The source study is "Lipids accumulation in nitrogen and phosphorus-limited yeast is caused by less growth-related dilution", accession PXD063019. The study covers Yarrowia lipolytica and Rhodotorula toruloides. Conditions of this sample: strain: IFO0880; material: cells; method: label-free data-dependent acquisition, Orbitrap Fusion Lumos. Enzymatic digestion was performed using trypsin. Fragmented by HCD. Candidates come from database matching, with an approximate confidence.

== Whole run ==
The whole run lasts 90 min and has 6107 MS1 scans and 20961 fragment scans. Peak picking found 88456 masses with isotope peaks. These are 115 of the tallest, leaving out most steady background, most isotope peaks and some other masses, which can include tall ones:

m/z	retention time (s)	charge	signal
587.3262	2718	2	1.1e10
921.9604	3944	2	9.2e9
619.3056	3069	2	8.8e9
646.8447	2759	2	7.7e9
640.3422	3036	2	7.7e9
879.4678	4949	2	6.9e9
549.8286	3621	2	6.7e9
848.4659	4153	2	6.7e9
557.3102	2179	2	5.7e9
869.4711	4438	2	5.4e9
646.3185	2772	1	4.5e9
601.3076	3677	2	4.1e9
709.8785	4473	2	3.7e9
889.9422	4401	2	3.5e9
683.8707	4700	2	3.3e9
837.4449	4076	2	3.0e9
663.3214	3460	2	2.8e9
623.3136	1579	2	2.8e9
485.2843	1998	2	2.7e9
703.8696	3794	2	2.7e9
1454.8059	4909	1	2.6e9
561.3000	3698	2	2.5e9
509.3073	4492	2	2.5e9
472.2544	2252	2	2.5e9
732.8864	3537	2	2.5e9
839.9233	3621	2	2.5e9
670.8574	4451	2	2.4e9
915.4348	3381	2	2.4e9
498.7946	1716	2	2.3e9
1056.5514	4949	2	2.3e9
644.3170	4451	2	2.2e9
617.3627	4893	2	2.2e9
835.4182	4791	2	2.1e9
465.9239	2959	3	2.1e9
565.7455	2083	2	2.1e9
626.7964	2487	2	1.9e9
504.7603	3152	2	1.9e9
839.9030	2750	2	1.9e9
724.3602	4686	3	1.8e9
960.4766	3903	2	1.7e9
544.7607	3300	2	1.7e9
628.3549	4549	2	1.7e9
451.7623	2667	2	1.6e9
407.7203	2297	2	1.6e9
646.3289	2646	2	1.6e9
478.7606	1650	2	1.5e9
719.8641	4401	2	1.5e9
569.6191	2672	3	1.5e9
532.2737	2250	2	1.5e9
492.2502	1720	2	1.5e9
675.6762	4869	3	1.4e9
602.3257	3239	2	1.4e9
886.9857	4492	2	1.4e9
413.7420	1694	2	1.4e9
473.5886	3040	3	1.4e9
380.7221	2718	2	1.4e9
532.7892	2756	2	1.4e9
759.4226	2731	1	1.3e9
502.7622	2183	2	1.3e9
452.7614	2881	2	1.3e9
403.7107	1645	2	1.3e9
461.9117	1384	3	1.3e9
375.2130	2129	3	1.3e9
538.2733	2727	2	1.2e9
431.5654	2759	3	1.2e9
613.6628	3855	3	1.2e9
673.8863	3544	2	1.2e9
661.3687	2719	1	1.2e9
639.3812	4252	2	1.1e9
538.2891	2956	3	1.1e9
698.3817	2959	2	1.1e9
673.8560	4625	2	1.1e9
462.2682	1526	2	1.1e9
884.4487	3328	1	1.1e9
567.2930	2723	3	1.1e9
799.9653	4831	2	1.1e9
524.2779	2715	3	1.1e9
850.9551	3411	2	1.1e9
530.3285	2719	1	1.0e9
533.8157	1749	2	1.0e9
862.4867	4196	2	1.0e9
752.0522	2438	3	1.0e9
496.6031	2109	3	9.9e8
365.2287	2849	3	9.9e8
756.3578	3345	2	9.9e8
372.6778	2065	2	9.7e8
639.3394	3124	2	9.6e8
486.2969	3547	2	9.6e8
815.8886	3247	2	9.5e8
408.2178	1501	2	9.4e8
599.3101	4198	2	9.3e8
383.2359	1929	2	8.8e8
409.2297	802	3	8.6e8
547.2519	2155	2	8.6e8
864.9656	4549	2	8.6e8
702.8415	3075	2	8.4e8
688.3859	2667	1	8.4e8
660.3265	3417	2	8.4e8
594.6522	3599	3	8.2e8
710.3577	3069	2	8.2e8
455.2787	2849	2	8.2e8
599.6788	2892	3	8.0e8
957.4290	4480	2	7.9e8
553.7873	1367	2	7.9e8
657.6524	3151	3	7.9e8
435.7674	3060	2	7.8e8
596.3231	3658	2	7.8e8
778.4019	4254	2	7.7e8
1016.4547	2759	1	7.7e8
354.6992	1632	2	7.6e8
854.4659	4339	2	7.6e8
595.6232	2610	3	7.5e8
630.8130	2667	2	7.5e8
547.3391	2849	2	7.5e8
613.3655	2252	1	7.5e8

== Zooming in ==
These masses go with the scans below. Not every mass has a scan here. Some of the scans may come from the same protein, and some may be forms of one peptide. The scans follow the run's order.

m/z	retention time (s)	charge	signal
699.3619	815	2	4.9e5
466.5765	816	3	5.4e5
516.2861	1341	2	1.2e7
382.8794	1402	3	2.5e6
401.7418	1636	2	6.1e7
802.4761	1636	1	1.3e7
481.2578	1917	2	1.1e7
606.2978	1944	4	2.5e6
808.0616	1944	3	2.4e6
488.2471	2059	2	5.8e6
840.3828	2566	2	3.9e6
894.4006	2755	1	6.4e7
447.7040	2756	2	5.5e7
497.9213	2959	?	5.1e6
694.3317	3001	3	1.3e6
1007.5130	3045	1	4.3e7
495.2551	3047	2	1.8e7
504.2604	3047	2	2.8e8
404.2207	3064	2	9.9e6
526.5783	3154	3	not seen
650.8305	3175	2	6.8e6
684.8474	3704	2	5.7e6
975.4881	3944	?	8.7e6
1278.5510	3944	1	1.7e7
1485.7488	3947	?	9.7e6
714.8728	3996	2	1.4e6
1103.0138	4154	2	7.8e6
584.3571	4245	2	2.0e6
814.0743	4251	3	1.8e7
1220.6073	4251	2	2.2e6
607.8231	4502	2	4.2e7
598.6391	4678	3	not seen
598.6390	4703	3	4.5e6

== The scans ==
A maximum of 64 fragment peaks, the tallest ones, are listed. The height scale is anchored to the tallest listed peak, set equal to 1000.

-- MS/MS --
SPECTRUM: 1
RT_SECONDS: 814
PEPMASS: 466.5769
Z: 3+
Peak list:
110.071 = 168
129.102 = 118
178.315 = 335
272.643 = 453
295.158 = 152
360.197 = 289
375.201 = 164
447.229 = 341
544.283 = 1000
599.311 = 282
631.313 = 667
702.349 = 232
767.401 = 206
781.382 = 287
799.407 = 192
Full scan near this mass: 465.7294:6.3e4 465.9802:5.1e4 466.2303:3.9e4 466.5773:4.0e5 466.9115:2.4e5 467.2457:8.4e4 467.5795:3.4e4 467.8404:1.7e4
Peptide candidates:
- NKPASTPASPSGAGR: 0.90
Source protein: Uncharacterized protein (FGENESH: predicted gene_7.525, A0A0K3CF08)
What each peak is: 360.197 (y4) | 447.229 (y5) | 544.283 (y6) | 272.643 (y6^2) | 631.313 (y7) | 702.349 (y8) | 799.407 (y9) | 599.311 (b6) | 767.401 (b8) | 375.201 (b8-H2O^2)

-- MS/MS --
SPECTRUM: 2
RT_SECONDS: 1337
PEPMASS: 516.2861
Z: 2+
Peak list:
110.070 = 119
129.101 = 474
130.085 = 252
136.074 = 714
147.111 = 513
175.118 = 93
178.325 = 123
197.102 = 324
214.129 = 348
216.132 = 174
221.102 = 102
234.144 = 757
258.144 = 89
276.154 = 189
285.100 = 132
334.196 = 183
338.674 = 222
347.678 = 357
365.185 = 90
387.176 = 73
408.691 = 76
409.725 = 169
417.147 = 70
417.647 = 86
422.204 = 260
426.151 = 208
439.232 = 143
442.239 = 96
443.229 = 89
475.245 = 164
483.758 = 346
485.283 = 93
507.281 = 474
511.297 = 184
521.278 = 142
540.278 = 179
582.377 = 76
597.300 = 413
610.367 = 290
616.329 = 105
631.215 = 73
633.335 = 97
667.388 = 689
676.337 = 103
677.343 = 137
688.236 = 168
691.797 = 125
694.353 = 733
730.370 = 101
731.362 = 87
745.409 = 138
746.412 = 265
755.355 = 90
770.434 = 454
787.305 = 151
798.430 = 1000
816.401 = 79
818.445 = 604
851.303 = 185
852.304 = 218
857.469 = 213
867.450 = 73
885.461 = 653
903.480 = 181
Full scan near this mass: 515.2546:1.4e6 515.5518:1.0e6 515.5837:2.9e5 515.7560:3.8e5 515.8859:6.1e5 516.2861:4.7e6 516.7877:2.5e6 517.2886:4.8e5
Peptide candidates:
- GRPTVVGMSK: 0.90
Source protein: RHTO0S01e06876g1_1 (RHTO0S_01e06876g, A0A061ADX5)
What each peak is: 147.111 (y1) | 234.144 (y2) | 365.185 (y3) | 422.204 (y4) | 521.278 (y5) | 818.445 (y8) | 409.725 (y8^2) | 214.129 (b2) | 511.297 (b5) | 610.367 (b6) | 667.388 (b7) | 334.196 (b7^2) | 798.430 (b8) | 885.461 (b9) | 443.229 (b9^2) | 129.101 (y1-H2O) | 130.085 (y1-NH3) | 216.132 (y2-H2O) | 197.102 (b2-NH3) | 867.450 (b9-H2O) | 770.434 (a8) | 857.469 (a9) | 507.281 (precursor-H2O^2)

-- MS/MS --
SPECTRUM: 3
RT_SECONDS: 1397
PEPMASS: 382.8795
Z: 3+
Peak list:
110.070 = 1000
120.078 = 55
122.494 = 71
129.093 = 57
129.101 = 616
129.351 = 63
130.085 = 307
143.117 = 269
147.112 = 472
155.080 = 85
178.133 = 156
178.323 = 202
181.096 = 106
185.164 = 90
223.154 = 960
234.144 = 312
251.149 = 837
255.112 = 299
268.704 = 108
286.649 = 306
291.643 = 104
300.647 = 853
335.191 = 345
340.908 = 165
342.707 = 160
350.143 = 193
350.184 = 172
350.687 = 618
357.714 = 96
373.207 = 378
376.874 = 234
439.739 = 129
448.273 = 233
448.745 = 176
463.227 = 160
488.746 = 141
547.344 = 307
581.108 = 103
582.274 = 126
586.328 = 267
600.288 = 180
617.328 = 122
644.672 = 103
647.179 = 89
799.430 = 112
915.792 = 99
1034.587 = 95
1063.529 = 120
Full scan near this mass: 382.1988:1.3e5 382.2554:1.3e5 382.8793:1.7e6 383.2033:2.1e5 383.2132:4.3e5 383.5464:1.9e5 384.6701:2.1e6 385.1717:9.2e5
Peptide candidates:
- HIPN[+0.9840]HVITSK: 0.99
Source protein: Phosphoribosylaminoimidazole-succinocarboxamide synthase (FGENESH: predicted gene_1.763, A0A0K3C8G2)
What each peak is: 147.112 (y1) | 234.144 (y2) | 335.191 (y3) | 448.273 (y4) | 547.344 (y5) | 342.707 (y6^2) | 799.430 (y7) | 448.745 (y8^2) | 251.149 (b2) | 463.227 (b4) | 600.288 (b5) | 300.647 (b5^2) | 350.184 (b6^2) | 129.101 (y1-H2O) | 130.085 (y1-NH3) | 439.739 (y8-H2O^2) | 582.274 (b5-H2O) | 291.643 (b5-H2O^2) | 223.154 (a2) | 376.874 (precursor-H2O^3) | 350.143 (int. PN[+0.9840]H) | 110.070 (imm. H)

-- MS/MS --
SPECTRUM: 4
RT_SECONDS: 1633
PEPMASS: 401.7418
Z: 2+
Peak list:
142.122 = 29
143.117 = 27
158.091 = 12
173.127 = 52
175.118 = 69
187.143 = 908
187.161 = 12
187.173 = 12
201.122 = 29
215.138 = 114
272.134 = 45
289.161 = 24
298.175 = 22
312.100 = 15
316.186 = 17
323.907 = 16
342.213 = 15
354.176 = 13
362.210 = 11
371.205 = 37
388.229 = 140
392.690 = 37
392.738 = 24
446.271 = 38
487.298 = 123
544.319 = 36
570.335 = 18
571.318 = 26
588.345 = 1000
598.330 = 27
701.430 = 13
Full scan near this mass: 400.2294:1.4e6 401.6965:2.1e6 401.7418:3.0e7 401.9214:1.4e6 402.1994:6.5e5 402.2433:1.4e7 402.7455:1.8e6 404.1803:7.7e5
Peptide candidates:
- TITVVNR: 0.99
Source protein: Methylenetetrahydrofolate dehydrogenase (FGENESH: predicted gene_2.630, A0A0K3CAM5)
What each peak is: 175.118 (y1) | 289.161 (y2) | 388.229 (y3) | 487.298 (y4) | 588.345 (y5) | 701.430 (y6) | 215.138 (b2) | 316.186 (b3) | 158.091 (y1-NH3) | 272.134 (y2-NH3) | 371.205 (y3-NH3) | 570.335 (y5-H2O) | 571.318 (y5-NH3) | 342.213 (y6-H2O^2) | 298.175 (b3-H2O) | 187.143 (a2) | 392.738 (precursor-H2O^2) | 173.127 (int. TV-CO) | 201.122 (int. TV)

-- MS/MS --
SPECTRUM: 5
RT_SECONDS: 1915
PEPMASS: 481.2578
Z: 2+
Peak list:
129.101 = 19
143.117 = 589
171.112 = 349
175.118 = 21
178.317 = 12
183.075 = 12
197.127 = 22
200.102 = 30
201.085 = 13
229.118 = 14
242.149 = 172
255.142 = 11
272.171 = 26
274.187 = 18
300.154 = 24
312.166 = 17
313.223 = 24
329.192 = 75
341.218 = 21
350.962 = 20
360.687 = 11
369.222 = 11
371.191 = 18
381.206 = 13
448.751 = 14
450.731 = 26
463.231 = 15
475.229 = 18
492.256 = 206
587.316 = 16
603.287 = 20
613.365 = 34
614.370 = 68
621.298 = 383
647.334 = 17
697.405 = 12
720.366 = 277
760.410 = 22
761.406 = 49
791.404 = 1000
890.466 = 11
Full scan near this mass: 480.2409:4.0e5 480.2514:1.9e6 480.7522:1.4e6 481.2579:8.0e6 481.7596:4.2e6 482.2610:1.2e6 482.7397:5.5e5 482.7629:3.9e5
Peptide candidates:
- AVAVEYGPR: 0.99
Source protein: 2,4-dienoyl-CoA reductase [(3E)-enoyl-CoA-producing] (FGENESH: predicted gene_3.418, A0A0K3CFX8)
What each peak is: 175.118 (y1) | 272.171 (y2) | 329.192 (y3) | 492.256 (y4) | 621.298 (y5) | 720.366 (y6) | 360.687 (y6^2) | 791.404 (y7) | 890.466 (y8) | 171.112 (b2) | 242.149 (b3) | 341.218 (b4) | 255.142 (y2-NH3) | 312.166 (y3-NH3) | 475.229 (y4-NH3) | 603.287 (y5-H2O) | 143.117 (a2) | 313.223 (a4) | 229.118 (int. VE) | 300.154 (int. AVE)

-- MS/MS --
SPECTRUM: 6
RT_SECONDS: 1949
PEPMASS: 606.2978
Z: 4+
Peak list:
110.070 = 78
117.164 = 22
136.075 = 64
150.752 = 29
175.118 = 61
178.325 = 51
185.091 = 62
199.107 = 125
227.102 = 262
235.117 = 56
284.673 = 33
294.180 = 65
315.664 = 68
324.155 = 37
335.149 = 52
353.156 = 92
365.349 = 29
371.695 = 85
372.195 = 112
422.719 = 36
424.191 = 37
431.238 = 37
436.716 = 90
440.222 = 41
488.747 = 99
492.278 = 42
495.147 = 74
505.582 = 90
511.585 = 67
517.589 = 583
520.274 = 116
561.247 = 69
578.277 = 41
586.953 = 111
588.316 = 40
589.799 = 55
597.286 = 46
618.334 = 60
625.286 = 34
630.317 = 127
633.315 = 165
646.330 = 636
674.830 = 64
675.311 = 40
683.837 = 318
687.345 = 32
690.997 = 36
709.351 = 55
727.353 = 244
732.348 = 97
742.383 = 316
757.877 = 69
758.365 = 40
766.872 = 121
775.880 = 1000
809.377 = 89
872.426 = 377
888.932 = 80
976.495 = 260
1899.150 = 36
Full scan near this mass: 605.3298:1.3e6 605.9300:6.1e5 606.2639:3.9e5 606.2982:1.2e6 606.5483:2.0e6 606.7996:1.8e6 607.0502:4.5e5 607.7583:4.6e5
Peptide candidates:
- NTHPPVPEPSTSTTPHPSSPAQR: 0.99
Source protein: BY PROTMAP: gi|472585139|gb|EMS22705.1| Rgp1 family protein [Rhodosporidium toruloides NP11] gi|647400096|emb|CDR45202.1| RHTO0S10e06722g1_1 [Rhodosporidium toruloides] (FGENESH: predicted gene_6.125, A0A0K3CFK7)
What each peak is: 175.118 (y1) | 742.383 (y7) | 371.695 (y7^2) | 440.222 (y8^2) | 976.495 (y9) | 488.747 (y9^2) | 589.799 (y11^2) | 633.315 (y12^2) | 683.837 (y13^2) | 727.353 (y14^2) | 775.880 (y15^2) | 517.589 (y15^3) | 888.932 (y17^2) | 353.156 (b3) | 646.330 (b6) | 372.195 (b7^2) | 872.426 (b8) | 436.716 (b8^2) | 674.830 (y13-H2O^2) | 766.872 (y15-H2O^2) | 335.149 (b3-H2O) | 618.334 (a6) | 185.091 (int. PS) | 199.107 (int. TP) | 227.102 (int. PE) | 235.117 (int. HP) | 294.180 (int. PPV) | 324.155 (int. PEP) | 431.238 (int. HPPV) | 520.274 (int. PPVPE) | 110.070 (imm. H)

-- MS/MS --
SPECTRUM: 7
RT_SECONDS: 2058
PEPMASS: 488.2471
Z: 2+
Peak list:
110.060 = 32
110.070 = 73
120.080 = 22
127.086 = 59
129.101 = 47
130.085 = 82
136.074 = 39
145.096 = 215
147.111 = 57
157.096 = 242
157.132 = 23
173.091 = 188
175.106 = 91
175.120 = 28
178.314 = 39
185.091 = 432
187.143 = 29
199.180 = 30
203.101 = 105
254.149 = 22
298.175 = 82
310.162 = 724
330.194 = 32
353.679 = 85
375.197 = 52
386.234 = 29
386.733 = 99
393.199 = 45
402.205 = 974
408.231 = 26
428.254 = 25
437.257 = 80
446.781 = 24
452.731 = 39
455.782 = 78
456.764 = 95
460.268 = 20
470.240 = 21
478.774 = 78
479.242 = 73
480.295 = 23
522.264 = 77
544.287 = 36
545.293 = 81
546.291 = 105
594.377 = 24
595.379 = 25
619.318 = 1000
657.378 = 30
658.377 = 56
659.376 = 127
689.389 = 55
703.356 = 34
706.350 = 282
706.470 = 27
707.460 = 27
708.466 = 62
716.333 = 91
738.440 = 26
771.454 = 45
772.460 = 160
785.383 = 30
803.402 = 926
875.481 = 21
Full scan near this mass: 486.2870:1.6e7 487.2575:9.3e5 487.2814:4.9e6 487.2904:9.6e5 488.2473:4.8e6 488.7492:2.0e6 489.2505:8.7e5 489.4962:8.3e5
Peptide candidates:
- ATPSPFAER: 0.99
Source protein: Cell division control protein 16 (FGENESH: predicted gene_8.85, A0A0K3CF90)
What each peak is: 175.120 (y1) | 375.197 (y3) | 522.264 (y4) | 619.318 (y5) | 310.162 (y5^2) | 706.350 (y6) | 353.679 (y6^2) | 803.402 (y7) | 402.205 (y7^2) | 452.731 (y8^2) | 173.091 (b2) | 393.199 (y7-H2O^2) | 145.096 (a2) | 479.242 (precursor-H2O^2) | 157.096 (int. PS-CO) | 185.091 (int. PS) | 120.080 (imm. F)

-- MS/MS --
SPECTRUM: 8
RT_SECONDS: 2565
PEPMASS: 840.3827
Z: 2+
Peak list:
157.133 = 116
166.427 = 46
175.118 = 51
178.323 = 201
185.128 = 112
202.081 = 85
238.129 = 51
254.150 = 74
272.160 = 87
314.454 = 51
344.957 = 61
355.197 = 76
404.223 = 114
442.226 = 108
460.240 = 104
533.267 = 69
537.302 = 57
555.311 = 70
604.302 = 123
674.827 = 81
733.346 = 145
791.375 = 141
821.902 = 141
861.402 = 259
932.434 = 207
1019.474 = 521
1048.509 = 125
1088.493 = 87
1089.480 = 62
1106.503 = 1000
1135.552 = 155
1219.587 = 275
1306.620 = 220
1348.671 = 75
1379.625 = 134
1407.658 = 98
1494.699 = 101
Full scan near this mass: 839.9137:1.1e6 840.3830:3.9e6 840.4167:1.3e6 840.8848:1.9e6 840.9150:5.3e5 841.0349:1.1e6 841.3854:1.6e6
Peptide candidates:
- SNVDESGSIGSSAGAWR: 0.90
Source protein: BY PROTMAP: gi|342319739|gb|EGU11686.1| Proteophosphoglycan ppg4 [Rhodotorula glutinis ATCC 204091] (FGENESH: predicted gene_6.431, A0A0K3CFB6)
What each peak is: 175.118 (y1) | 791.375 (y8) | 1048.509 (y11) | 1135.552 (y12) | 1379.625 (y14) | 202.081 (b2)

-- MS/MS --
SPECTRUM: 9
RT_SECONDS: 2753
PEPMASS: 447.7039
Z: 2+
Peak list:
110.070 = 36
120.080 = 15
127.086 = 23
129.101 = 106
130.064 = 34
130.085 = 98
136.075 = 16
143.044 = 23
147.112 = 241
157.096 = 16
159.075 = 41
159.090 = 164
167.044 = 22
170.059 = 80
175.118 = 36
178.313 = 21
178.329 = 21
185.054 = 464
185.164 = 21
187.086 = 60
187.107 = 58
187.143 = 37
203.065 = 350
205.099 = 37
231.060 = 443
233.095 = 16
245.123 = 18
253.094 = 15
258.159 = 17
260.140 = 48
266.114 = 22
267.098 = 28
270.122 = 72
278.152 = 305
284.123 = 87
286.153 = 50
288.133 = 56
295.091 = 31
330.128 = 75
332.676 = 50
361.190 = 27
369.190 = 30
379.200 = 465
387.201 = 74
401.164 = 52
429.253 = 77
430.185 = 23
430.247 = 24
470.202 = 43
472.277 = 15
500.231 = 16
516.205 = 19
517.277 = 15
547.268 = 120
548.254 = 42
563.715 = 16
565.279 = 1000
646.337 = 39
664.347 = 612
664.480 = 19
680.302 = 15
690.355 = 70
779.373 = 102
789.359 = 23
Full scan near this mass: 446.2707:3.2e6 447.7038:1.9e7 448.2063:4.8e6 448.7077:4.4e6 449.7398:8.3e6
Peptide candidates:
- DDVWTMK: 0.99
Source protein: 18S rRNA factor 2 (RHTO0S_08e07338g, A0A061BAC7)
What each peak is: 147.112 (y1) | 278.152 (y2) | 379.200 (y3) | 565.279 (y4) | 664.347 (y5) | 332.676 (y5^2) | 779.373 (y6) | 231.060 (b2) | 330.128 (b3) | 516.205 (b4) | 129.101 (y1-H2O) | 130.085 (y1-NH3) | 260.140 (y2-H2O) | 361.190 (y3-H2O) | 547.268 (y4-H2O) | 548.254 (y4-NH3) | 646.337 (y5-H2O) | 203.065 (a2) | 205.099 (int. TM-CO) | 233.095 (int. TM) | 258.159 (int. VW-CO) | 270.122 (int. WT-H2O) | 286.153 (int. VW) | 288.133 (int. WT) | 369.190 (int. VWT-H2O) | 387.201 (int. VWT) | 159.090 (imm. W)

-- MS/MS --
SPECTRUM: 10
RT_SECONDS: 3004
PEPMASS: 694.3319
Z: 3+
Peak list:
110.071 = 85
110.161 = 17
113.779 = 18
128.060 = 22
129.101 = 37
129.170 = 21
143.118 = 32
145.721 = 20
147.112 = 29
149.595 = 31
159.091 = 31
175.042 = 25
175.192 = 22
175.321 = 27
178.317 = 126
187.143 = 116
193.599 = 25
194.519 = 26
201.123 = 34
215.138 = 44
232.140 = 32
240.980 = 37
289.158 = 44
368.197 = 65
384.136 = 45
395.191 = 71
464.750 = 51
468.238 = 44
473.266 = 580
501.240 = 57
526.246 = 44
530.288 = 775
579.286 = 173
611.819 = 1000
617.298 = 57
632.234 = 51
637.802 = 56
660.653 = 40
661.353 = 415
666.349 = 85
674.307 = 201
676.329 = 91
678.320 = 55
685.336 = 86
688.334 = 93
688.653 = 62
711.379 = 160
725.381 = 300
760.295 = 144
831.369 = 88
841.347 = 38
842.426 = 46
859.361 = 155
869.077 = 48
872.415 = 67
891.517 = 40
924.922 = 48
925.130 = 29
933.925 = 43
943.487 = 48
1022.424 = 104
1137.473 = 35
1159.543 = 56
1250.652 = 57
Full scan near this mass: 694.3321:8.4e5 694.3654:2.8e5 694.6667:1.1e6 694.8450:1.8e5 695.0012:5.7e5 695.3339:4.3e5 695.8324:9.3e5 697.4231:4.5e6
Peptide candidates:
- TLEHC[+47.9847]QVYNPLRPYGSR: 0.85
Source protein: Methylenetetrahydrofolate dehydrogenase (FGENESH: predicted gene_2.630, A0A0K3CAM5)
What each peak is: 579.286 (y5) | 368.197 (y6^2) | 473.266 (y8^2) | 530.288 (y9^2) | 611.819 (y10^2) | 661.353 (y11^2) | 725.381 (y12^2) | 933.925 (y15^2) | 660.653 (y16^3) | 215.138 (b2) | 632.234 (b5) | 760.295 (b6) | 859.361 (b7) | 1022.424 (b8) | 464.750 (y8-NH3^2) | 924.922 (y15-H2O^2) | 841.347 (b7-H2O) | 187.143 (a2) | 831.369 (a7) | 688.334 (precursor-H2O^3) | 688.653 (precursor-NH3^3) | 110.071 (imm. H)

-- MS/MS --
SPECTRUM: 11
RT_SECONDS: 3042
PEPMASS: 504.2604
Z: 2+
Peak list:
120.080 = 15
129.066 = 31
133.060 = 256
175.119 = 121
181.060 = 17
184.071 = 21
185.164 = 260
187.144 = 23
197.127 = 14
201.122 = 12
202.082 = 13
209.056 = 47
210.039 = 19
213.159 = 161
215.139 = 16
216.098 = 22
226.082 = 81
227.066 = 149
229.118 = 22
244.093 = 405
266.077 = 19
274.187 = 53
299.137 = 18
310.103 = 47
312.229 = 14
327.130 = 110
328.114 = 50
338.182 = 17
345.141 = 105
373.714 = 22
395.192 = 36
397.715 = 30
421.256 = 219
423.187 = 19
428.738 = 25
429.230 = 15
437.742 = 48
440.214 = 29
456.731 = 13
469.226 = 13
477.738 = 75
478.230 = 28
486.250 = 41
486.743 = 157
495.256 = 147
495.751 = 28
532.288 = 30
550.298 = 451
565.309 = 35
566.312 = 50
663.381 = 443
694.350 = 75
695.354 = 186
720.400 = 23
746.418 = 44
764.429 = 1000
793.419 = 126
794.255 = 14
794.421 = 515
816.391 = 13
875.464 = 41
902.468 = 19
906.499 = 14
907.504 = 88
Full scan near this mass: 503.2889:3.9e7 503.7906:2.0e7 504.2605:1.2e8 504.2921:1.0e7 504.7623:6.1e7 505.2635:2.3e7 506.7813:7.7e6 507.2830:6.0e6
Peptide candidates:
- DQTLEFVR: 0.99
Source protein: Proteasome subunit beta (FGENESH: predicted gene_5.109, A0A0K3CCR2)
What each peak is: 175.119 (y1) | 274.187 (y2) | 421.256 (y3) | 550.298 (y4) | 663.381 (y5) | 764.429 (y6) | 244.093 (b2) | 345.141 (b3) | 532.288 (y4-H2O) | 746.418 (y6-H2O) | 373.714 (y6-H2O^2) | 875.464 (y7-NH3) | 437.742 (y7-H2O^2) | 226.082 (b2-H2O) | 227.066 (b2-NH3) | 327.130 (b3-H2O) | 328.114 (b3-NH3) | 440.214 (b4-H2O) | 216.098 (a2) | 495.256 (precursor-H2O^2) | 495.751 (precursor-NH3^2) | 187.144 (int. TL-CO) | 197.127 (int. TL-H2O) | 215.139 (int. TL) | 120.080 (imm. F)
Looks chimeric with: VLVENLYR (2+), giving 213.159 (b2) | 312.229 (b3) | 338.182 (y2) | 565.309 (y4) | 694.350 (y5) | 793.419 (y6) | 906.499 (y7)

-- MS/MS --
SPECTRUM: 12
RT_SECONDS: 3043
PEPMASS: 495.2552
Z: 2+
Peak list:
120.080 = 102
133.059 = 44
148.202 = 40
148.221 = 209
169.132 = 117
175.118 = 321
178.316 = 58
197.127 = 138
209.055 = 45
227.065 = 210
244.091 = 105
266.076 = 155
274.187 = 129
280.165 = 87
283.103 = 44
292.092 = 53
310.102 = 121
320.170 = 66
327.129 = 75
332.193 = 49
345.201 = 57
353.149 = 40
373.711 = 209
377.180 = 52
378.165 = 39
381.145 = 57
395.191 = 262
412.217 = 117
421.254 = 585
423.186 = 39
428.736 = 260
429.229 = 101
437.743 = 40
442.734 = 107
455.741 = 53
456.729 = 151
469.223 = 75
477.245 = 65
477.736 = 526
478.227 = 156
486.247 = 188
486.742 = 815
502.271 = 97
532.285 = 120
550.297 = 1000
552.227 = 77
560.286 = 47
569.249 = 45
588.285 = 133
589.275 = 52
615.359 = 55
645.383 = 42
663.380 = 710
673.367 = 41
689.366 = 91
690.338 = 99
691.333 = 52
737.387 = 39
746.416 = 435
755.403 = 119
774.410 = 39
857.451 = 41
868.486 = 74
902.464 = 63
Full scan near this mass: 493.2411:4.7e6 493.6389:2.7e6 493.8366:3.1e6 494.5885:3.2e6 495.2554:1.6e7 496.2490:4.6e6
Compared with scan 11, the neutral mass is about 18.01 Da lighter. The peaks in common include that scan's b2, y1, y2, y3, y4 and y5. Shifted by that mass: that scan's b3 to 327.129, y6 to 746.416.
Peptide candidates:
- DQT[-18.0106]LEFVR: 0.90
Source protein: Proteasome subunit beta (FGENESH: predicted gene_5.109, A0A0K3CCR2)
What each peak is: 175.118 (y1) | 274.187 (y2) | 421.254 (y3) | 550.297 (y4) | 663.380 (y5) | 332.193 (y5^2) | 746.416 (y6) | 373.711 (y6^2) | 437.743 (y7^2) | 244.091 (b2) | 327.129 (b3) | 569.249 (b5) | 532.285 (y4-H2O) | 857.451 (y7-NH3) | 428.736 (y7-H2O^2) | 429.229 (y7-NH3^2) | 227.065 (b2-NH3) | 310.102 (b3-NH3) | 423.186 (b4-NH3) | 552.227 (b5-NH3) | 486.247 (precursor-H2O^2) | 486.742 (precursor-NH3^2) | 169.132 (int. T[-18.0106]L-CO) | 197.127 (int. T[-18.0106]L) | 120.080 (imm. F)

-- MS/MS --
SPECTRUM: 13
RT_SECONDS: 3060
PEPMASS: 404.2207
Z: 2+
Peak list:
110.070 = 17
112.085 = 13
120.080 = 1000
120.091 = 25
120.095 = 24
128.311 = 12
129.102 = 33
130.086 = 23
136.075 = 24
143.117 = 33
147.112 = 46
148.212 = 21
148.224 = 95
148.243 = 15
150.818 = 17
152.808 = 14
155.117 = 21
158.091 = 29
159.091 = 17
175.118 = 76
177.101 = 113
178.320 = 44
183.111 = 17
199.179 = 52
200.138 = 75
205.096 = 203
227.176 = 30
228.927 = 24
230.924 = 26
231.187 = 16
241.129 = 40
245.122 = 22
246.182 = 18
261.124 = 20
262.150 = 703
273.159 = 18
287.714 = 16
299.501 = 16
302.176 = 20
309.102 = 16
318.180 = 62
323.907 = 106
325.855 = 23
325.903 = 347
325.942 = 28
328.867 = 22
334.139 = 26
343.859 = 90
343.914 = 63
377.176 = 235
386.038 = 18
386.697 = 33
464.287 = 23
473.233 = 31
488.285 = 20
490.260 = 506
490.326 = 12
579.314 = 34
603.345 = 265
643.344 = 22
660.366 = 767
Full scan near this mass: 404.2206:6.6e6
Peptide candidates:
- FGILDSR: 0.99
Source protein: RNA methyltransferase (AAT19DRAFT_9542, A0A2T0A2J2)
What each peak is: 175.118 (y1) | 262.150 (y2) | 377.176 (y3) | 490.260 (y4) | 603.345 (y5) | 302.176 (y5^2) | 660.366 (y6) | 205.096 (b2) | 318.180 (b3) | 158.091 (y1-NH3) | 245.122 (y2-NH3) | 473.233 (y4-NH3) | 643.344 (y6-NH3) | 177.101 (a2) | 199.179 (int. IL-CO) | 227.176 (int. IL) | 112.085 (imm. R-NH3) | 120.080 (imm. F)

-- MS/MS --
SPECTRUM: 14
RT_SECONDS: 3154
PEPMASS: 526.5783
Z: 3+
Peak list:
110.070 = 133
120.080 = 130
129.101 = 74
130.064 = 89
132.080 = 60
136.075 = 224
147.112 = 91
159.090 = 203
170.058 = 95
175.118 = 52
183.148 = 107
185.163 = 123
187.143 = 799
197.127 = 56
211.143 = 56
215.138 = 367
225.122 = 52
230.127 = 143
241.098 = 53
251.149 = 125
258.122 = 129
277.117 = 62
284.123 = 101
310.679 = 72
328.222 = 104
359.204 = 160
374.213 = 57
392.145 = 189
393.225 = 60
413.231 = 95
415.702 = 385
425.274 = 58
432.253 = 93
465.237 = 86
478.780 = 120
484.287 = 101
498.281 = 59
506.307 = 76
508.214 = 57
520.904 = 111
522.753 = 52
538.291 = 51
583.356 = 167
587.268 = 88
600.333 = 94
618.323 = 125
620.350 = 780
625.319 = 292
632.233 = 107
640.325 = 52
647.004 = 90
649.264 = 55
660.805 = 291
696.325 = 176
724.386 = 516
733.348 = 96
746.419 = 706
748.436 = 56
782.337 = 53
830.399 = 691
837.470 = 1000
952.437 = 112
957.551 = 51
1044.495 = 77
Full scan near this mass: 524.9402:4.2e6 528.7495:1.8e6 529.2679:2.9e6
Peptide candidates:
- WAFEDVPDADERK: 0.99
Source protein: FGENESH: predicted gene_16.144 protein (FGENESH: predicted gene_16.144, A0A0K3CRC9)
What each peak is: 147.112 (y1) | 432.253 (y3) | 618.323 (y5) | 733.348 (y6) | 830.399 (y7) | 415.702 (y7^2) | 465.237 (y8^2) | 1044.495 (y9) | 522.753 (y9^2) | 587.268 (y10^2) | 660.805 (y11^2) | 696.325 (y12^2) | 258.122 (b2) | 649.264 (b5) | 129.101 (y1-H2O) | 230.127 (a2) | 520.904 (precursor-NH3^3) | 284.123 (int. PDA) | 392.145 (int. FED) | 120.080 (imm. F) | 159.090 (imm. W)

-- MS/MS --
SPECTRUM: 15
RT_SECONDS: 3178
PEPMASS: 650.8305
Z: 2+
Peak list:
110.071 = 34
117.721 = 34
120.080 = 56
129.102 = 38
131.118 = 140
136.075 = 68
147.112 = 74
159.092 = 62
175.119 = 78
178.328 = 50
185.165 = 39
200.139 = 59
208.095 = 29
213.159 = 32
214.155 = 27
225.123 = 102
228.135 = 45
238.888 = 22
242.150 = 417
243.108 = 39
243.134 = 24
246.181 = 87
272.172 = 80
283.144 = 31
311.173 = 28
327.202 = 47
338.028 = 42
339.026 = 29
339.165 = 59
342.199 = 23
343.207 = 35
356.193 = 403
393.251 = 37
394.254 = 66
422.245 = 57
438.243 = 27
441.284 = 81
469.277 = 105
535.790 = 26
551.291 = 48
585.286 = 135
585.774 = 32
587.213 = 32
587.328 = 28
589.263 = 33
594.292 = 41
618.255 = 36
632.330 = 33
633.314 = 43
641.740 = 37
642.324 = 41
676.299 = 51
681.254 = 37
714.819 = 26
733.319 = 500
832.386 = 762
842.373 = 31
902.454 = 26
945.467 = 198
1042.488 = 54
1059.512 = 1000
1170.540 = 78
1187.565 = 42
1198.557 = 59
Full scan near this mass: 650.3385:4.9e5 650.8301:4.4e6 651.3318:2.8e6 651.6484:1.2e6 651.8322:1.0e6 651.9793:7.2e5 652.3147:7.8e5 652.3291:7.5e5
Peptide candidates:
- IQNIVGSC[+125.0477]DVK: 0.99
Source protein: Transcription initiation factor TFIID TATA-box-binding protein (Rt10032_c11g4617, A0A511KJP7)
What each peak is: 147.112 (y1) | 246.181 (y2) | 589.263 (y4) | 676.299 (y5) | 733.319 (y6) | 832.386 (y7) | 945.467 (y8) | 1059.512 (y9) | 1187.565 (y10) | 594.292 (y10^2) | 242.150 (b2) | 356.193 (b3) | 469.277 (b4) | 129.102 (y1-H2O) | 1042.488 (y9-NH3) | 1170.540 (y10-NH3) | 585.286 (y10-H2O^2) | 585.774 (y10-NH3^2) | 225.123 (b2-NH3) | 339.165 (b3-NH3) | 214.155 (a2) | 441.284 (a4) | 642.324 (precursor-NH3^2) | 185.165 (int. IV-CO) | 200.139 (int. NI-CO) | 213.159 (int. IV) | 228.135 (int. NI) | 243.108 (int. QN) | 327.202 (int. NIV)

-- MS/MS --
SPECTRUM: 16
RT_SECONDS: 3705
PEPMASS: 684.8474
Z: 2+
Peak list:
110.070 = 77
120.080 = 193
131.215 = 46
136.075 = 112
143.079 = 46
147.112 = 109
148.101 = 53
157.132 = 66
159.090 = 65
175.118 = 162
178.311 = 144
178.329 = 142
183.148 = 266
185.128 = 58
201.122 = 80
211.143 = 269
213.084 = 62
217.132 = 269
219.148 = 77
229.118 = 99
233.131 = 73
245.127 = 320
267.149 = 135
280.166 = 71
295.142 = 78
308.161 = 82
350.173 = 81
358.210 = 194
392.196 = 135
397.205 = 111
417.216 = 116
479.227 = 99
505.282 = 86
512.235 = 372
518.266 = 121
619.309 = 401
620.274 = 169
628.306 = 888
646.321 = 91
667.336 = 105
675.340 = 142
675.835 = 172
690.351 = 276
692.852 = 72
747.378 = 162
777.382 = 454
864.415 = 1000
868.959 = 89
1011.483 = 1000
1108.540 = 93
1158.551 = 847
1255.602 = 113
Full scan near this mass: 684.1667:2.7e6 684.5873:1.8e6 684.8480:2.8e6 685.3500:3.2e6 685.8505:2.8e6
Peptide candidates:
- LPFFSSATTGGGAR: 0.99
Source protein: RING-type E3 ubiquitin transferase (Rt10032_c06g2643, A0A511KFB9)
What each peak is: 175.118 (y1) | 417.216 (y5) | 518.266 (y6) | 619.309 (y7) | 690.351 (y8) | 777.382 (y9) | 864.415 (y10) | 1011.483 (y11) | 1158.551 (y12) | 1255.602 (y13) | 628.306 (y13^2) | 211.143 (b2) | 358.210 (b3) | 505.282 (b4) | 183.148 (a2) | 675.835 (precursor-H2O^2) | 217.132 (int. PF-CO) | 245.127 (int. PF) | 267.149 (int. FF-CO) | 295.142 (int. FF) | 392.196 (int. PFF) | 479.227 (int. PFFS) | 120.080 (imm. F)

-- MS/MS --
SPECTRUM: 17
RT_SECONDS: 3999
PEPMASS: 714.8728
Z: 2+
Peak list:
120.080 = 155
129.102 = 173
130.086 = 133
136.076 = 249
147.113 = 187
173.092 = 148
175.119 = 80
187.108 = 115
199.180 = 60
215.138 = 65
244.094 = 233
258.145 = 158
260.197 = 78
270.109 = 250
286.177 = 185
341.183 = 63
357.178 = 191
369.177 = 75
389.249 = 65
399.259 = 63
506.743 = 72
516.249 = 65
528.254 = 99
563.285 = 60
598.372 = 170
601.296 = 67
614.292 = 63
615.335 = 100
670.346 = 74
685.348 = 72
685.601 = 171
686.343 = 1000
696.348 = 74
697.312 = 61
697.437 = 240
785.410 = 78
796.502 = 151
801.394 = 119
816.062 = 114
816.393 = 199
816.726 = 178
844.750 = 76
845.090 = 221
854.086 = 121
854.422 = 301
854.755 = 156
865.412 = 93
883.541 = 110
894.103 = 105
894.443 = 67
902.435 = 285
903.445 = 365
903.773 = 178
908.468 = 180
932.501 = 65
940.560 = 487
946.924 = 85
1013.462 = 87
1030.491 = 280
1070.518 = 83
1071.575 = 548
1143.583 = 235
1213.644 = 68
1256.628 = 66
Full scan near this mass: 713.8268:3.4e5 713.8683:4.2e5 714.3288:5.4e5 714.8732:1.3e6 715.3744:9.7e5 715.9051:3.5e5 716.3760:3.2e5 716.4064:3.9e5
Peptide candidates:
- TALLQTDC[+125.0477]PTLK: 0.99
Source protein: Phosphoribosylaminoimidazole-succinocarboxamide synthase (FGENESH: predicted gene_1.763, A0A0K3C8G2)
What each peak is: 147.113 (y1) | 260.197 (y2) | 686.343 (y5) | 801.394 (y6) | 902.435 (y7) | 1030.491 (y8) | 1143.583 (y9) | 173.092 (b2) | 286.177 (b3) | 399.259 (b4) | 129.102 (y1-H2O) | 130.086 (y1-NH3) | 1013.462 (y8-NH3) | 506.743 (y8-H2O^2) | 563.285 (y9-H2O^2)
Looks chimeric with: DAGLMGSVVVQRPV (2+), giving 215.138 (y2) | 244.094 (b3) | 357.178 (b4) | 598.372 (y5) | 697.437 (y6) | 796.502 (y7) | 883.541 (y8) | 940.560 (y9) | 1213.644 (b12)

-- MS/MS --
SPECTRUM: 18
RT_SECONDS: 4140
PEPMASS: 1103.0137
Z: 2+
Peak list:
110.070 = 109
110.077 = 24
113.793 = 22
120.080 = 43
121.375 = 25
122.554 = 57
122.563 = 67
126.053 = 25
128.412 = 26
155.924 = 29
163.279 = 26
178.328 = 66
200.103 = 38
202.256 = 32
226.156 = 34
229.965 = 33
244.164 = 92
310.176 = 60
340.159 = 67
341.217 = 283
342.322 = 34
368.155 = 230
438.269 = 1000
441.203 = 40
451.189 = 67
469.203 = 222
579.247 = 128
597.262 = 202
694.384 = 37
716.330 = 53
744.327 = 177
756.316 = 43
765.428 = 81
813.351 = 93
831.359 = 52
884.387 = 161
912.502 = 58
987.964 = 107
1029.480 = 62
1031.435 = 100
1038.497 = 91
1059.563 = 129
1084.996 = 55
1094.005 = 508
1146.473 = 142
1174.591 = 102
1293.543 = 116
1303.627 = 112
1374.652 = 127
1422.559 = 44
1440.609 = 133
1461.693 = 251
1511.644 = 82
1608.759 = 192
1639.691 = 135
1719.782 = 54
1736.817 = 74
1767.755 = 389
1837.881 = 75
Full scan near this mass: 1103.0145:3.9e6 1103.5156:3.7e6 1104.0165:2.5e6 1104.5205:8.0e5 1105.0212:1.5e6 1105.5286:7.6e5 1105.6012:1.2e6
Peptide candidates:
- [+42.0106]-STHTQFSAEDFFAQQPPPK: 0.99
Source protein: BY PROTMAP: gi|472588583|gb|EMS26055.1| phosphopantothenate-cysteine ligase [Rhodosporidium toruloides NP11] gi|647396372|emb|CDR38498.1| RHTO0S03e10176g1_1 [Rhodosporidium toruloides] (FGENESH: predicted gene_1.451, A0A0K3C7W7)
What each peak is: 244.164 (y2) | 341.217 (y3) | 438.269 (y4) | 694.384 (y6) | 765.428 (y7) | 912.502 (y8) | 1059.563 (y9) | 1174.591 (y10) | 1303.627 (y11) | 1374.652 (y12) | 1461.693 (y13) | 1608.759 (y14) | 1736.817 (y15) | 1837.881 (y16) | 987.964 (y17^2) | 1038.497 (y18^2) | 368.155 (b3) | 469.203 (b4) | 597.262 (b5) | 744.327 (b6) | 831.359 (b7) | 1031.435 (b9) | 1146.473 (b10) | 1293.543 (b11) | 1440.609 (b12) | 1511.644 (b13) | 756.316 (b13^2) | 1639.691 (b14) | 1767.755 (b15) | 884.387 (b15^2) | 226.156 (y2-H2O) | 1719.782 (y15-NH3) | 1029.480 (y18-H2O^2) | 451.189 (b4-H2O) | 579.247 (b5-H2O) | 813.351 (b7-H2O) | 340.159 (a3) | 716.330 (a6) | 1094.005 (precursor-H2O^2) | 200.103 (int. AQ) | 110.070 (imm. H) | 120.080 (imm. F)

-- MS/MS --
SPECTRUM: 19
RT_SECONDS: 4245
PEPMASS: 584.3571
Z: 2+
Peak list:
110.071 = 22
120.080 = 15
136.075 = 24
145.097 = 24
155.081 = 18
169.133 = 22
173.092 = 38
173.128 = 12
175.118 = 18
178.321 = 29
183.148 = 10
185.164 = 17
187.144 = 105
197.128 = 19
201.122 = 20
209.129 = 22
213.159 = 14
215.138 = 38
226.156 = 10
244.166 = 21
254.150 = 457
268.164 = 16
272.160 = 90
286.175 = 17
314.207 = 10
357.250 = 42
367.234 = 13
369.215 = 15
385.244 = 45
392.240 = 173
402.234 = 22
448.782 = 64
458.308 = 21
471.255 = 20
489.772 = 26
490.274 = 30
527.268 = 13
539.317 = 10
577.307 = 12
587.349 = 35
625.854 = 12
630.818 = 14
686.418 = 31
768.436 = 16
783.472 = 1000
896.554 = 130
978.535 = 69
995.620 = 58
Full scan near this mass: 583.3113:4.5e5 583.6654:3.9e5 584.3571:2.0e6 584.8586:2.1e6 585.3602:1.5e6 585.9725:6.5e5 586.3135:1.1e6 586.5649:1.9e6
Peptide candidates:
- ATVLPVEAIVR: 0.99
Source protein: Phosphoribosylaminoimidazole-succinocarboxamide synthase (FGENESH: predicted gene_1.763, A0A0K3C8G2)
What each peak is: 175.118 (y1) | 458.308 (y4) | 587.349 (y5) | 686.418 (y6) | 783.472 (y7) | 392.240 (y7^2) | 896.554 (y8) | 448.782 (y8^2) | 995.620 (y9) | 173.092 (b2) | 272.160 (b3) | 385.244 (b4) | 155.081 (b2-H2O) | 254.150 (b3-H2O) | 367.234 (b4-H2O) | 145.097 (a2) | 244.166 (a3) | 357.250 (a4) | 169.133 (int. PV-CO) | 173.128 (int. TV-CO) | 185.164 (int. VL-CO) | 197.128 (int. PV) | 201.122 (int. TV) | 213.159 (int. VL) | 314.207 (int. TVL)

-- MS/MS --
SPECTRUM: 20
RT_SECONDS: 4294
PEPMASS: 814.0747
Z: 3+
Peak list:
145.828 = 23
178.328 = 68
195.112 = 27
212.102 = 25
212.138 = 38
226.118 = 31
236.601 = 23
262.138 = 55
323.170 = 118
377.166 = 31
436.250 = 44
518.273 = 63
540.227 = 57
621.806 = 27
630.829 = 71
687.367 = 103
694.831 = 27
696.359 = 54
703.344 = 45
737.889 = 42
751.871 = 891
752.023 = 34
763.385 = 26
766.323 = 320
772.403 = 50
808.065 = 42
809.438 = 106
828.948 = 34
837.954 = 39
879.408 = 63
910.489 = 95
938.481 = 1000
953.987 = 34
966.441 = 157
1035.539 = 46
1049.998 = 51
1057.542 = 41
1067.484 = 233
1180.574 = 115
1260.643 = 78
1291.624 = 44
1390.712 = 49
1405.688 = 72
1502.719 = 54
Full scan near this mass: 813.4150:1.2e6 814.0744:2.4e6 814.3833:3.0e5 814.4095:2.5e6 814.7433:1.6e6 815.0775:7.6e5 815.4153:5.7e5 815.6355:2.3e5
Peptide candidates:
- RPWQGALEPPQLTSLPEYDDK: 0.99
Source protein: Galactose-1-phosphate uridylyltransferase (AAT19DRAFT_11332, A0A2S9ZXY1)
What each peak is: 262.138 (y2) | 377.166 (y3) | 540.227 (y4) | 766.323 (y6) | 879.408 (y7) | 966.441 (y8) | 1067.484 (y9) | 1180.574 (y10) | 1405.688 (y12) | 703.344 (y12^2) | 1502.719 (y13) | 751.871 (y13^2) | 696.359 (b6) | 809.438 (b7) | 938.481 (b8) | 1035.539 (b9) | 518.273 (b9^2) | 1260.643 (b11) | 630.829 (b11^2) | 687.367 (b12^2) | 737.889 (b13^2) | 837.954 (b15^2) | 1291.624 (y11-NH3) | 694.831 (y12-NH3^2) | 772.403 (b14-H2O^2) | 828.948 (b15-H2O^2) | 910.489 (a8) | 808.065 (precursor-H2O^3) | 195.112 (int. PP) | 226.118 (int. PQ) | 323.170 (int. PPQ)

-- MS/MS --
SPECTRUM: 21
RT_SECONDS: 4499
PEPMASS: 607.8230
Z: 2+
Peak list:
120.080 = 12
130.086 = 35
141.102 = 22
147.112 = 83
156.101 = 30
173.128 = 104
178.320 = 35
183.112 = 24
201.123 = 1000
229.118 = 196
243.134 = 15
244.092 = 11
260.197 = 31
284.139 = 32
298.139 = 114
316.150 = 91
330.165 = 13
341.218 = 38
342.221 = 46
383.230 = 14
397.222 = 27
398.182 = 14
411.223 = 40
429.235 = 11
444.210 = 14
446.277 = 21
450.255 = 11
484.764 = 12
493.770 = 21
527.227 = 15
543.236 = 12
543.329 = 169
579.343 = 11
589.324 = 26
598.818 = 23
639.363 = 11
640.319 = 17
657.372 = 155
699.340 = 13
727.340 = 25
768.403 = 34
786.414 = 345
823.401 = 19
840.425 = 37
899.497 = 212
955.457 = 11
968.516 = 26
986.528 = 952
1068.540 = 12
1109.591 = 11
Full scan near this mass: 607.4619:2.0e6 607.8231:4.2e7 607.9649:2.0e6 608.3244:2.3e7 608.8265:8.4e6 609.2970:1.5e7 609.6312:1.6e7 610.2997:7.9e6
Peptide candidates:
- DISLENPWIK: 0.99
Source protein: Galactose-1-phosphate uridylyltransferase (AAT19DRAFT_11332, A0A2S9ZXY1)
What each peak is: 147.112 (y1) | 260.197 (y2) | 446.277 (y3) | 543.329 (y4) | 657.372 (y5) | 786.414 (y6) | 899.497 (y7) | 450.255 (y7^2) | 986.528 (y8) | 493.770 (y8^2) | 229.118 (b2) | 316.150 (b3) | 429.235 (b4) | 955.457 (b8) | 1068.540 (b9) | 130.086 (y1-NH3) | 768.403 (y6-H2O) | 968.516 (y8-H2O) | 484.764 (y8-H2O^2) | 298.139 (b3-H2O) | 411.223 (b4-H2O) | 201.123 (a2) | 598.818 (precursor-H2O^2) | 243.134 (int. LE) | 244.092 (int. EN) | 284.139 (int. PW) | 330.165 (int. SLE) | 397.222 (int. PWI) | 398.182 (int. NPW) | 444.210 (int. SLEN) | 527.227 (int. ENPW)

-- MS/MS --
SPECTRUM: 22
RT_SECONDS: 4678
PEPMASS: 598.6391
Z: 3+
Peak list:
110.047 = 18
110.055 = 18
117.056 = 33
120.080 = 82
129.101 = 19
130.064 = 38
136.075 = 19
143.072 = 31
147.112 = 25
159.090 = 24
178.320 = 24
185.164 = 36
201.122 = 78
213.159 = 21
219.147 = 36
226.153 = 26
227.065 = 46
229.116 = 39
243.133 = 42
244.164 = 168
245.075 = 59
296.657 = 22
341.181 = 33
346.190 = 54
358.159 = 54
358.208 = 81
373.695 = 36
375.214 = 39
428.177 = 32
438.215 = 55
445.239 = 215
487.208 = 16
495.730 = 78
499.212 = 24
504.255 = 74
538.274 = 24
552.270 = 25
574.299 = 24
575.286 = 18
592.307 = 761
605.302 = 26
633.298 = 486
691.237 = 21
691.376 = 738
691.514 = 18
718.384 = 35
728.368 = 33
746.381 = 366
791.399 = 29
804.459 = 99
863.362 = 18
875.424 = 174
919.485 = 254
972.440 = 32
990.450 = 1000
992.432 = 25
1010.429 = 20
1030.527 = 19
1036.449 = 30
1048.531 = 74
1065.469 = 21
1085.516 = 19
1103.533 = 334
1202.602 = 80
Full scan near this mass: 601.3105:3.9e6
Peptide candidates:
- RAFEELEDIVFSNPK: 0.99
Source protein: Uncharacterized protein (FGENESH: predicted gene_7.525, A0A0K3CF08)
What each peak is: 147.112 (y1) | 244.164 (y2) | 358.208 (y3) | 445.239 (y4) | 592.307 (y5) | 296.657 (y5^2) | 691.376 (y6) | 346.190 (y6^2) | 804.459 (y7) | 919.485 (y8) | 1048.531 (y9) | 375.214 (b3) | 504.255 (b4) | 633.298 (b5) | 746.381 (b6) | 373.695 (b6^2) | 875.424 (b7) | 438.215 (b7^2) | 990.450 (b8) | 495.730 (b8^2) | 1103.533 (b9) | 552.270 (b9^2) | 1202.602 (b10) | 129.101 (y1-H2O) | 226.153 (y2-H2O) | 341.181 (y3-NH3) | 574.299 (y5-H2O) | 575.286 (y5-NH3) | 1030.527 (y9-H2O) | 728.368 (b6-H2O) | 972.440 (b8-H2O) | 1085.516 (b9-H2O) | 605.302 (a5) | 718.384 (a6) | 185.164 (int. IV-CO) | 201.122 (int. DI-CO) | 213.159 (int. IV) | 227.065 (int. ED-H2O) | 229.116 (int. DI) | 243.133 (int. EL) | 245.075 (int. ED) | 358.159 (int. LED) | 120.080 (imm. F)

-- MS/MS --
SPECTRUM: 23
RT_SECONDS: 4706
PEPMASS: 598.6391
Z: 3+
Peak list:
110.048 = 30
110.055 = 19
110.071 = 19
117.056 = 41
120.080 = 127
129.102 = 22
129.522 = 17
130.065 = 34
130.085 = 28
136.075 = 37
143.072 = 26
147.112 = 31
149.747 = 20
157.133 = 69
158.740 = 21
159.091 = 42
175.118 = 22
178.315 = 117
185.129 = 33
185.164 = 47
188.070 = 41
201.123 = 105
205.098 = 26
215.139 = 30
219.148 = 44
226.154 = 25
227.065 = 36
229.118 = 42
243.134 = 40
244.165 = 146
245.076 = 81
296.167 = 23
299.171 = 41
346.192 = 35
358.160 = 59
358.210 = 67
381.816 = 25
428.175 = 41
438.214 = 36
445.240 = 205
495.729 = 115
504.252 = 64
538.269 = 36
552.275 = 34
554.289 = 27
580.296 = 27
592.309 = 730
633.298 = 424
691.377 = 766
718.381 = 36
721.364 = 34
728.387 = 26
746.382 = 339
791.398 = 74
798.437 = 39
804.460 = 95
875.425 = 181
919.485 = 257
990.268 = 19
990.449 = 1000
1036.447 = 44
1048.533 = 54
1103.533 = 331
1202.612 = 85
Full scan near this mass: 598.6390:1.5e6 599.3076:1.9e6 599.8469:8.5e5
Same precursor as scan 22 and at about the same time. Recurring here: that scan's y3, y4, y5, y6, y6^2, y7, y8 and y9.
Peptide candidates:
- RAFEELEDIVFSNPK: 0.99
Source protein: Uncharacterized protein (FGENESH: predicted gene_7.525, A0A0K3CF08)
What each peak is: 147.112 (y1) | 244.165 (y2) | 358.210 (y3) | 445.240 (y4) | 592.309 (y5) | 691.377 (y6) | 346.192 (y6^2) | 804.460 (y7) | 919.485 (y8) | 1048.533 (y9) | 504.252 (b4) | 633.298 (b5) | 746.382 (b6) | 875.425 (b7) | 438.214 (b7^2) | 990.449 (b8) | 495.729 (b8^2) | 1103.533 (b9) | 552.275 (b9^2) | 1202.612 (b10) | 129.102 (y1-H2O) | 130.085 (y1-NH3) | 226.154 (y2-H2O) | 201.123 (int. DI-CO) | 215.139 (int. EL-CO) | 227.065 (int. ED-H2O) | 229.118 (int. DI) | 243.134 (int. EL) | 245.076 (int. ED) | 358.160 (int. LED) | 120.080 (imm. F)

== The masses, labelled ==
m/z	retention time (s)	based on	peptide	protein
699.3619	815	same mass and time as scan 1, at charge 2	NKPASTPASPSGAGR	Uncharacterized protein (A0A0K3CF08)
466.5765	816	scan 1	NKPASTPASPSGAGR	Uncharacterized protein (A0A0K3CF08)
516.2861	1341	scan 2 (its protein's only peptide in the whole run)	GRPTVVGMSK	RHTO0S01e06876g1_1 (A0A061ADX5) (rests on one peptide)
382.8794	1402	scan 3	HIPN[+0.9840]HVITSK	Phosphoribosylaminoimidazole-succinocarboxamide synthase (A0A0K3C8G2)
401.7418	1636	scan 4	TITVVNR	Methylenetetrahydrofolate dehydrogenase (A0A0K3CAM5)
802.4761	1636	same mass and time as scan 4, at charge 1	TITVVNR	Methylenetetrahydrofolate dehydrogenase (A0A0K3CAM5)
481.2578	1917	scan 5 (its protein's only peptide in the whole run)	AVAVEYGPR	2,4-dienoyl-CoA reductase [(3E)-enoyl-CoA-producing] (A0A0K3CFX8) (rests on one peptide)
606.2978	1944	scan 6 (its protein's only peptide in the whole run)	NTHPPVPEPSTSTTPHPSSPAQR	BY PROTMAP: gi|472585139|gb|EMS22705.1| Rgp1 family protein [Rhodosporidium toruloides NP11] gi|647400096|emb|CDR45202.1| RHTO0S10e06722g1_1 [Rhodosporidium toruloides] (A0A0K3CFK7) (rests on one peptide)
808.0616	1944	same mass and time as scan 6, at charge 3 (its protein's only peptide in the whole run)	NTHPPVPEPSTSTTPHPSSPAQR	BY PROTMAP: gi|472585139|gb|EMS22705.1| Rgp1 family protein [Rhodosporidium toruloides NP11] gi|647400096|emb|CDR45202.1| RHTO0S10e06722g1_1 [Rhodosporidium toruloides] (A0A0K3CFK7) (rests on one peptide)
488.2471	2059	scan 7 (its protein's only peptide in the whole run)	ATPSPFAER	Cell division control protein 16 (A0A0K3CF90) (rests on one peptide)
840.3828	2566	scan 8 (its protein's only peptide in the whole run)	SNVDESGSIGSSAGAWR	BY PROTMAP: gi|342319739|gb|EGU11686.1| Proteophosphoglycan ppg4 [Rhodotorula glutinis ATCC 204091] (A0A0K3CFB6) (rests on one peptide)
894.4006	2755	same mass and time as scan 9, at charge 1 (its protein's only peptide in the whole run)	DDVWTMK	18S rRNA factor 2 (A0A061BAC7) (rests on one peptide)
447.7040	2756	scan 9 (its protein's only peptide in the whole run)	DDVWTMK	18S rRNA factor 2 (A0A061BAC7) (rests on one peptide)
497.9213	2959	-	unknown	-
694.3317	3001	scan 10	TLEHC[+47.9847]QVYNPLRPYGSR	Methylenetetrahydrofolate dehydrogenase (A0A0K3CAM5)
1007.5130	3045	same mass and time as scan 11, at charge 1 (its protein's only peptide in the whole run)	DQTLEFVR	Proteasome subunit beta (A0A0K3CCR2) (rests on one peptide)
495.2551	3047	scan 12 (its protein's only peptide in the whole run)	DQT[-18.0106]LEFVR	Proteasome subunit beta (A0A0K3CCR2) (rests on one peptide)
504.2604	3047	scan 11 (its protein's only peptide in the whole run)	DQTLEFVR	Proteasome subunit beta (A0A0K3CCR2) (rests on one peptide)
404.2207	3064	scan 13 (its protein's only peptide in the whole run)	FGILDSR	RNA methyltransferase (A0A2T0A2J2) (rests on one peptide)
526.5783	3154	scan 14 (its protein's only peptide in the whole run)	WAFEDVPDADERK	FGENESH: predicted gene_16.144 protein (A0A0K3CRC9) (rests on one peptide)
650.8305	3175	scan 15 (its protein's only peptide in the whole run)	IQNIVGSC[+125.0477]DVK	Transcription initiation factor TFIID TATA-box-binding protein (A0A511KJP7) (rests on one peptide)
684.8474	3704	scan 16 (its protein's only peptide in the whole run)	LPFFSSATTGGGAR	RING-type E3 ubiquitin transferase (A0A511KFB9) (rests on one peptide)
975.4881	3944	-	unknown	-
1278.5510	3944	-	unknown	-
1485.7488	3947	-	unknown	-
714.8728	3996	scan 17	TALLQTDC[+125.0477]PTLK	Phosphoribosylaminoimidazole-succinocarboxamide synthase (A0A0K3C8G2)
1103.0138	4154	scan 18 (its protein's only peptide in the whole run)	[+42.0106]-STHTQFSAEDFFAQQPPPK	BY PROTMAP: gi|472588583|gb|EMS26055.1| phosphopantothenate-cysteine ligase [Rhodosporidium toruloides NP11] gi|647396372|emb|CDR38498.1| RHTO0S03e10176g1_1 [Rhodosporidium toruloides] (A0A0K3C7W7) (rests on one peptide)
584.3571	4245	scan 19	ATVLPVEAIVR	Phosphoribosylaminoimidazole-succinocarboxamide synthase (A0A0K3C8G2)
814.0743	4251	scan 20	RPWQGALEPPQLTSLPEYDDK	Galactose-1-phosphate uridylyltransferase (A0A2S9ZXY1)
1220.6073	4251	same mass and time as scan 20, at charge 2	RPWQGALEPPQLTSLPEYDDK	Galactose-1-phosphate uridylyltransferase (A0A2S9ZXY1)
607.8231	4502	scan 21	DISLENPWIK	Galactose-1-phosphate uridylyltransferase (A0A2S9ZXY1)
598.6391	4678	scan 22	RAFEELEDIVFSNPK	Uncharacterized protein (A0A0K3CF08)
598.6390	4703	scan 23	RAFEELEDIVFSNPK	Uncharacterized protein (A0A0K3CF08)

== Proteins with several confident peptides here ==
- Scans 1, 22 and 23: 2 peptides of Uncharacterized protein (FGENESH: predicted gene_7.525, A0A0K3CF08). These scans cover residues 104-118 and 268-282 of its 660 residues.
- Scans 3, 17 and 19: 3 peptides of Phosphoribosylaminoimidazole-succinocarboxamide synthase (FGENESH: predicted gene_1.763, A0A0K3C8G2). These scans cover residues 2-13, 78-87 and 112-122 of its 320 residues.
- Scans 4 and 10: 2 peptides of Methylenetetrahydrofolate dehydrogenase (FGENESH: predicted gene_2.630, A0A0K3CAM5). These scans cover residues 214-230 and 235-241 of its 387 residues.
- Scans 20 and 21: 2 peptides of Galactose-1-phosphate uridylyltransferase (AAT19DRAFT_11332, A0A2S9ZXY1). These scans cover residues 47-67 and 162-171 of its 405 residues.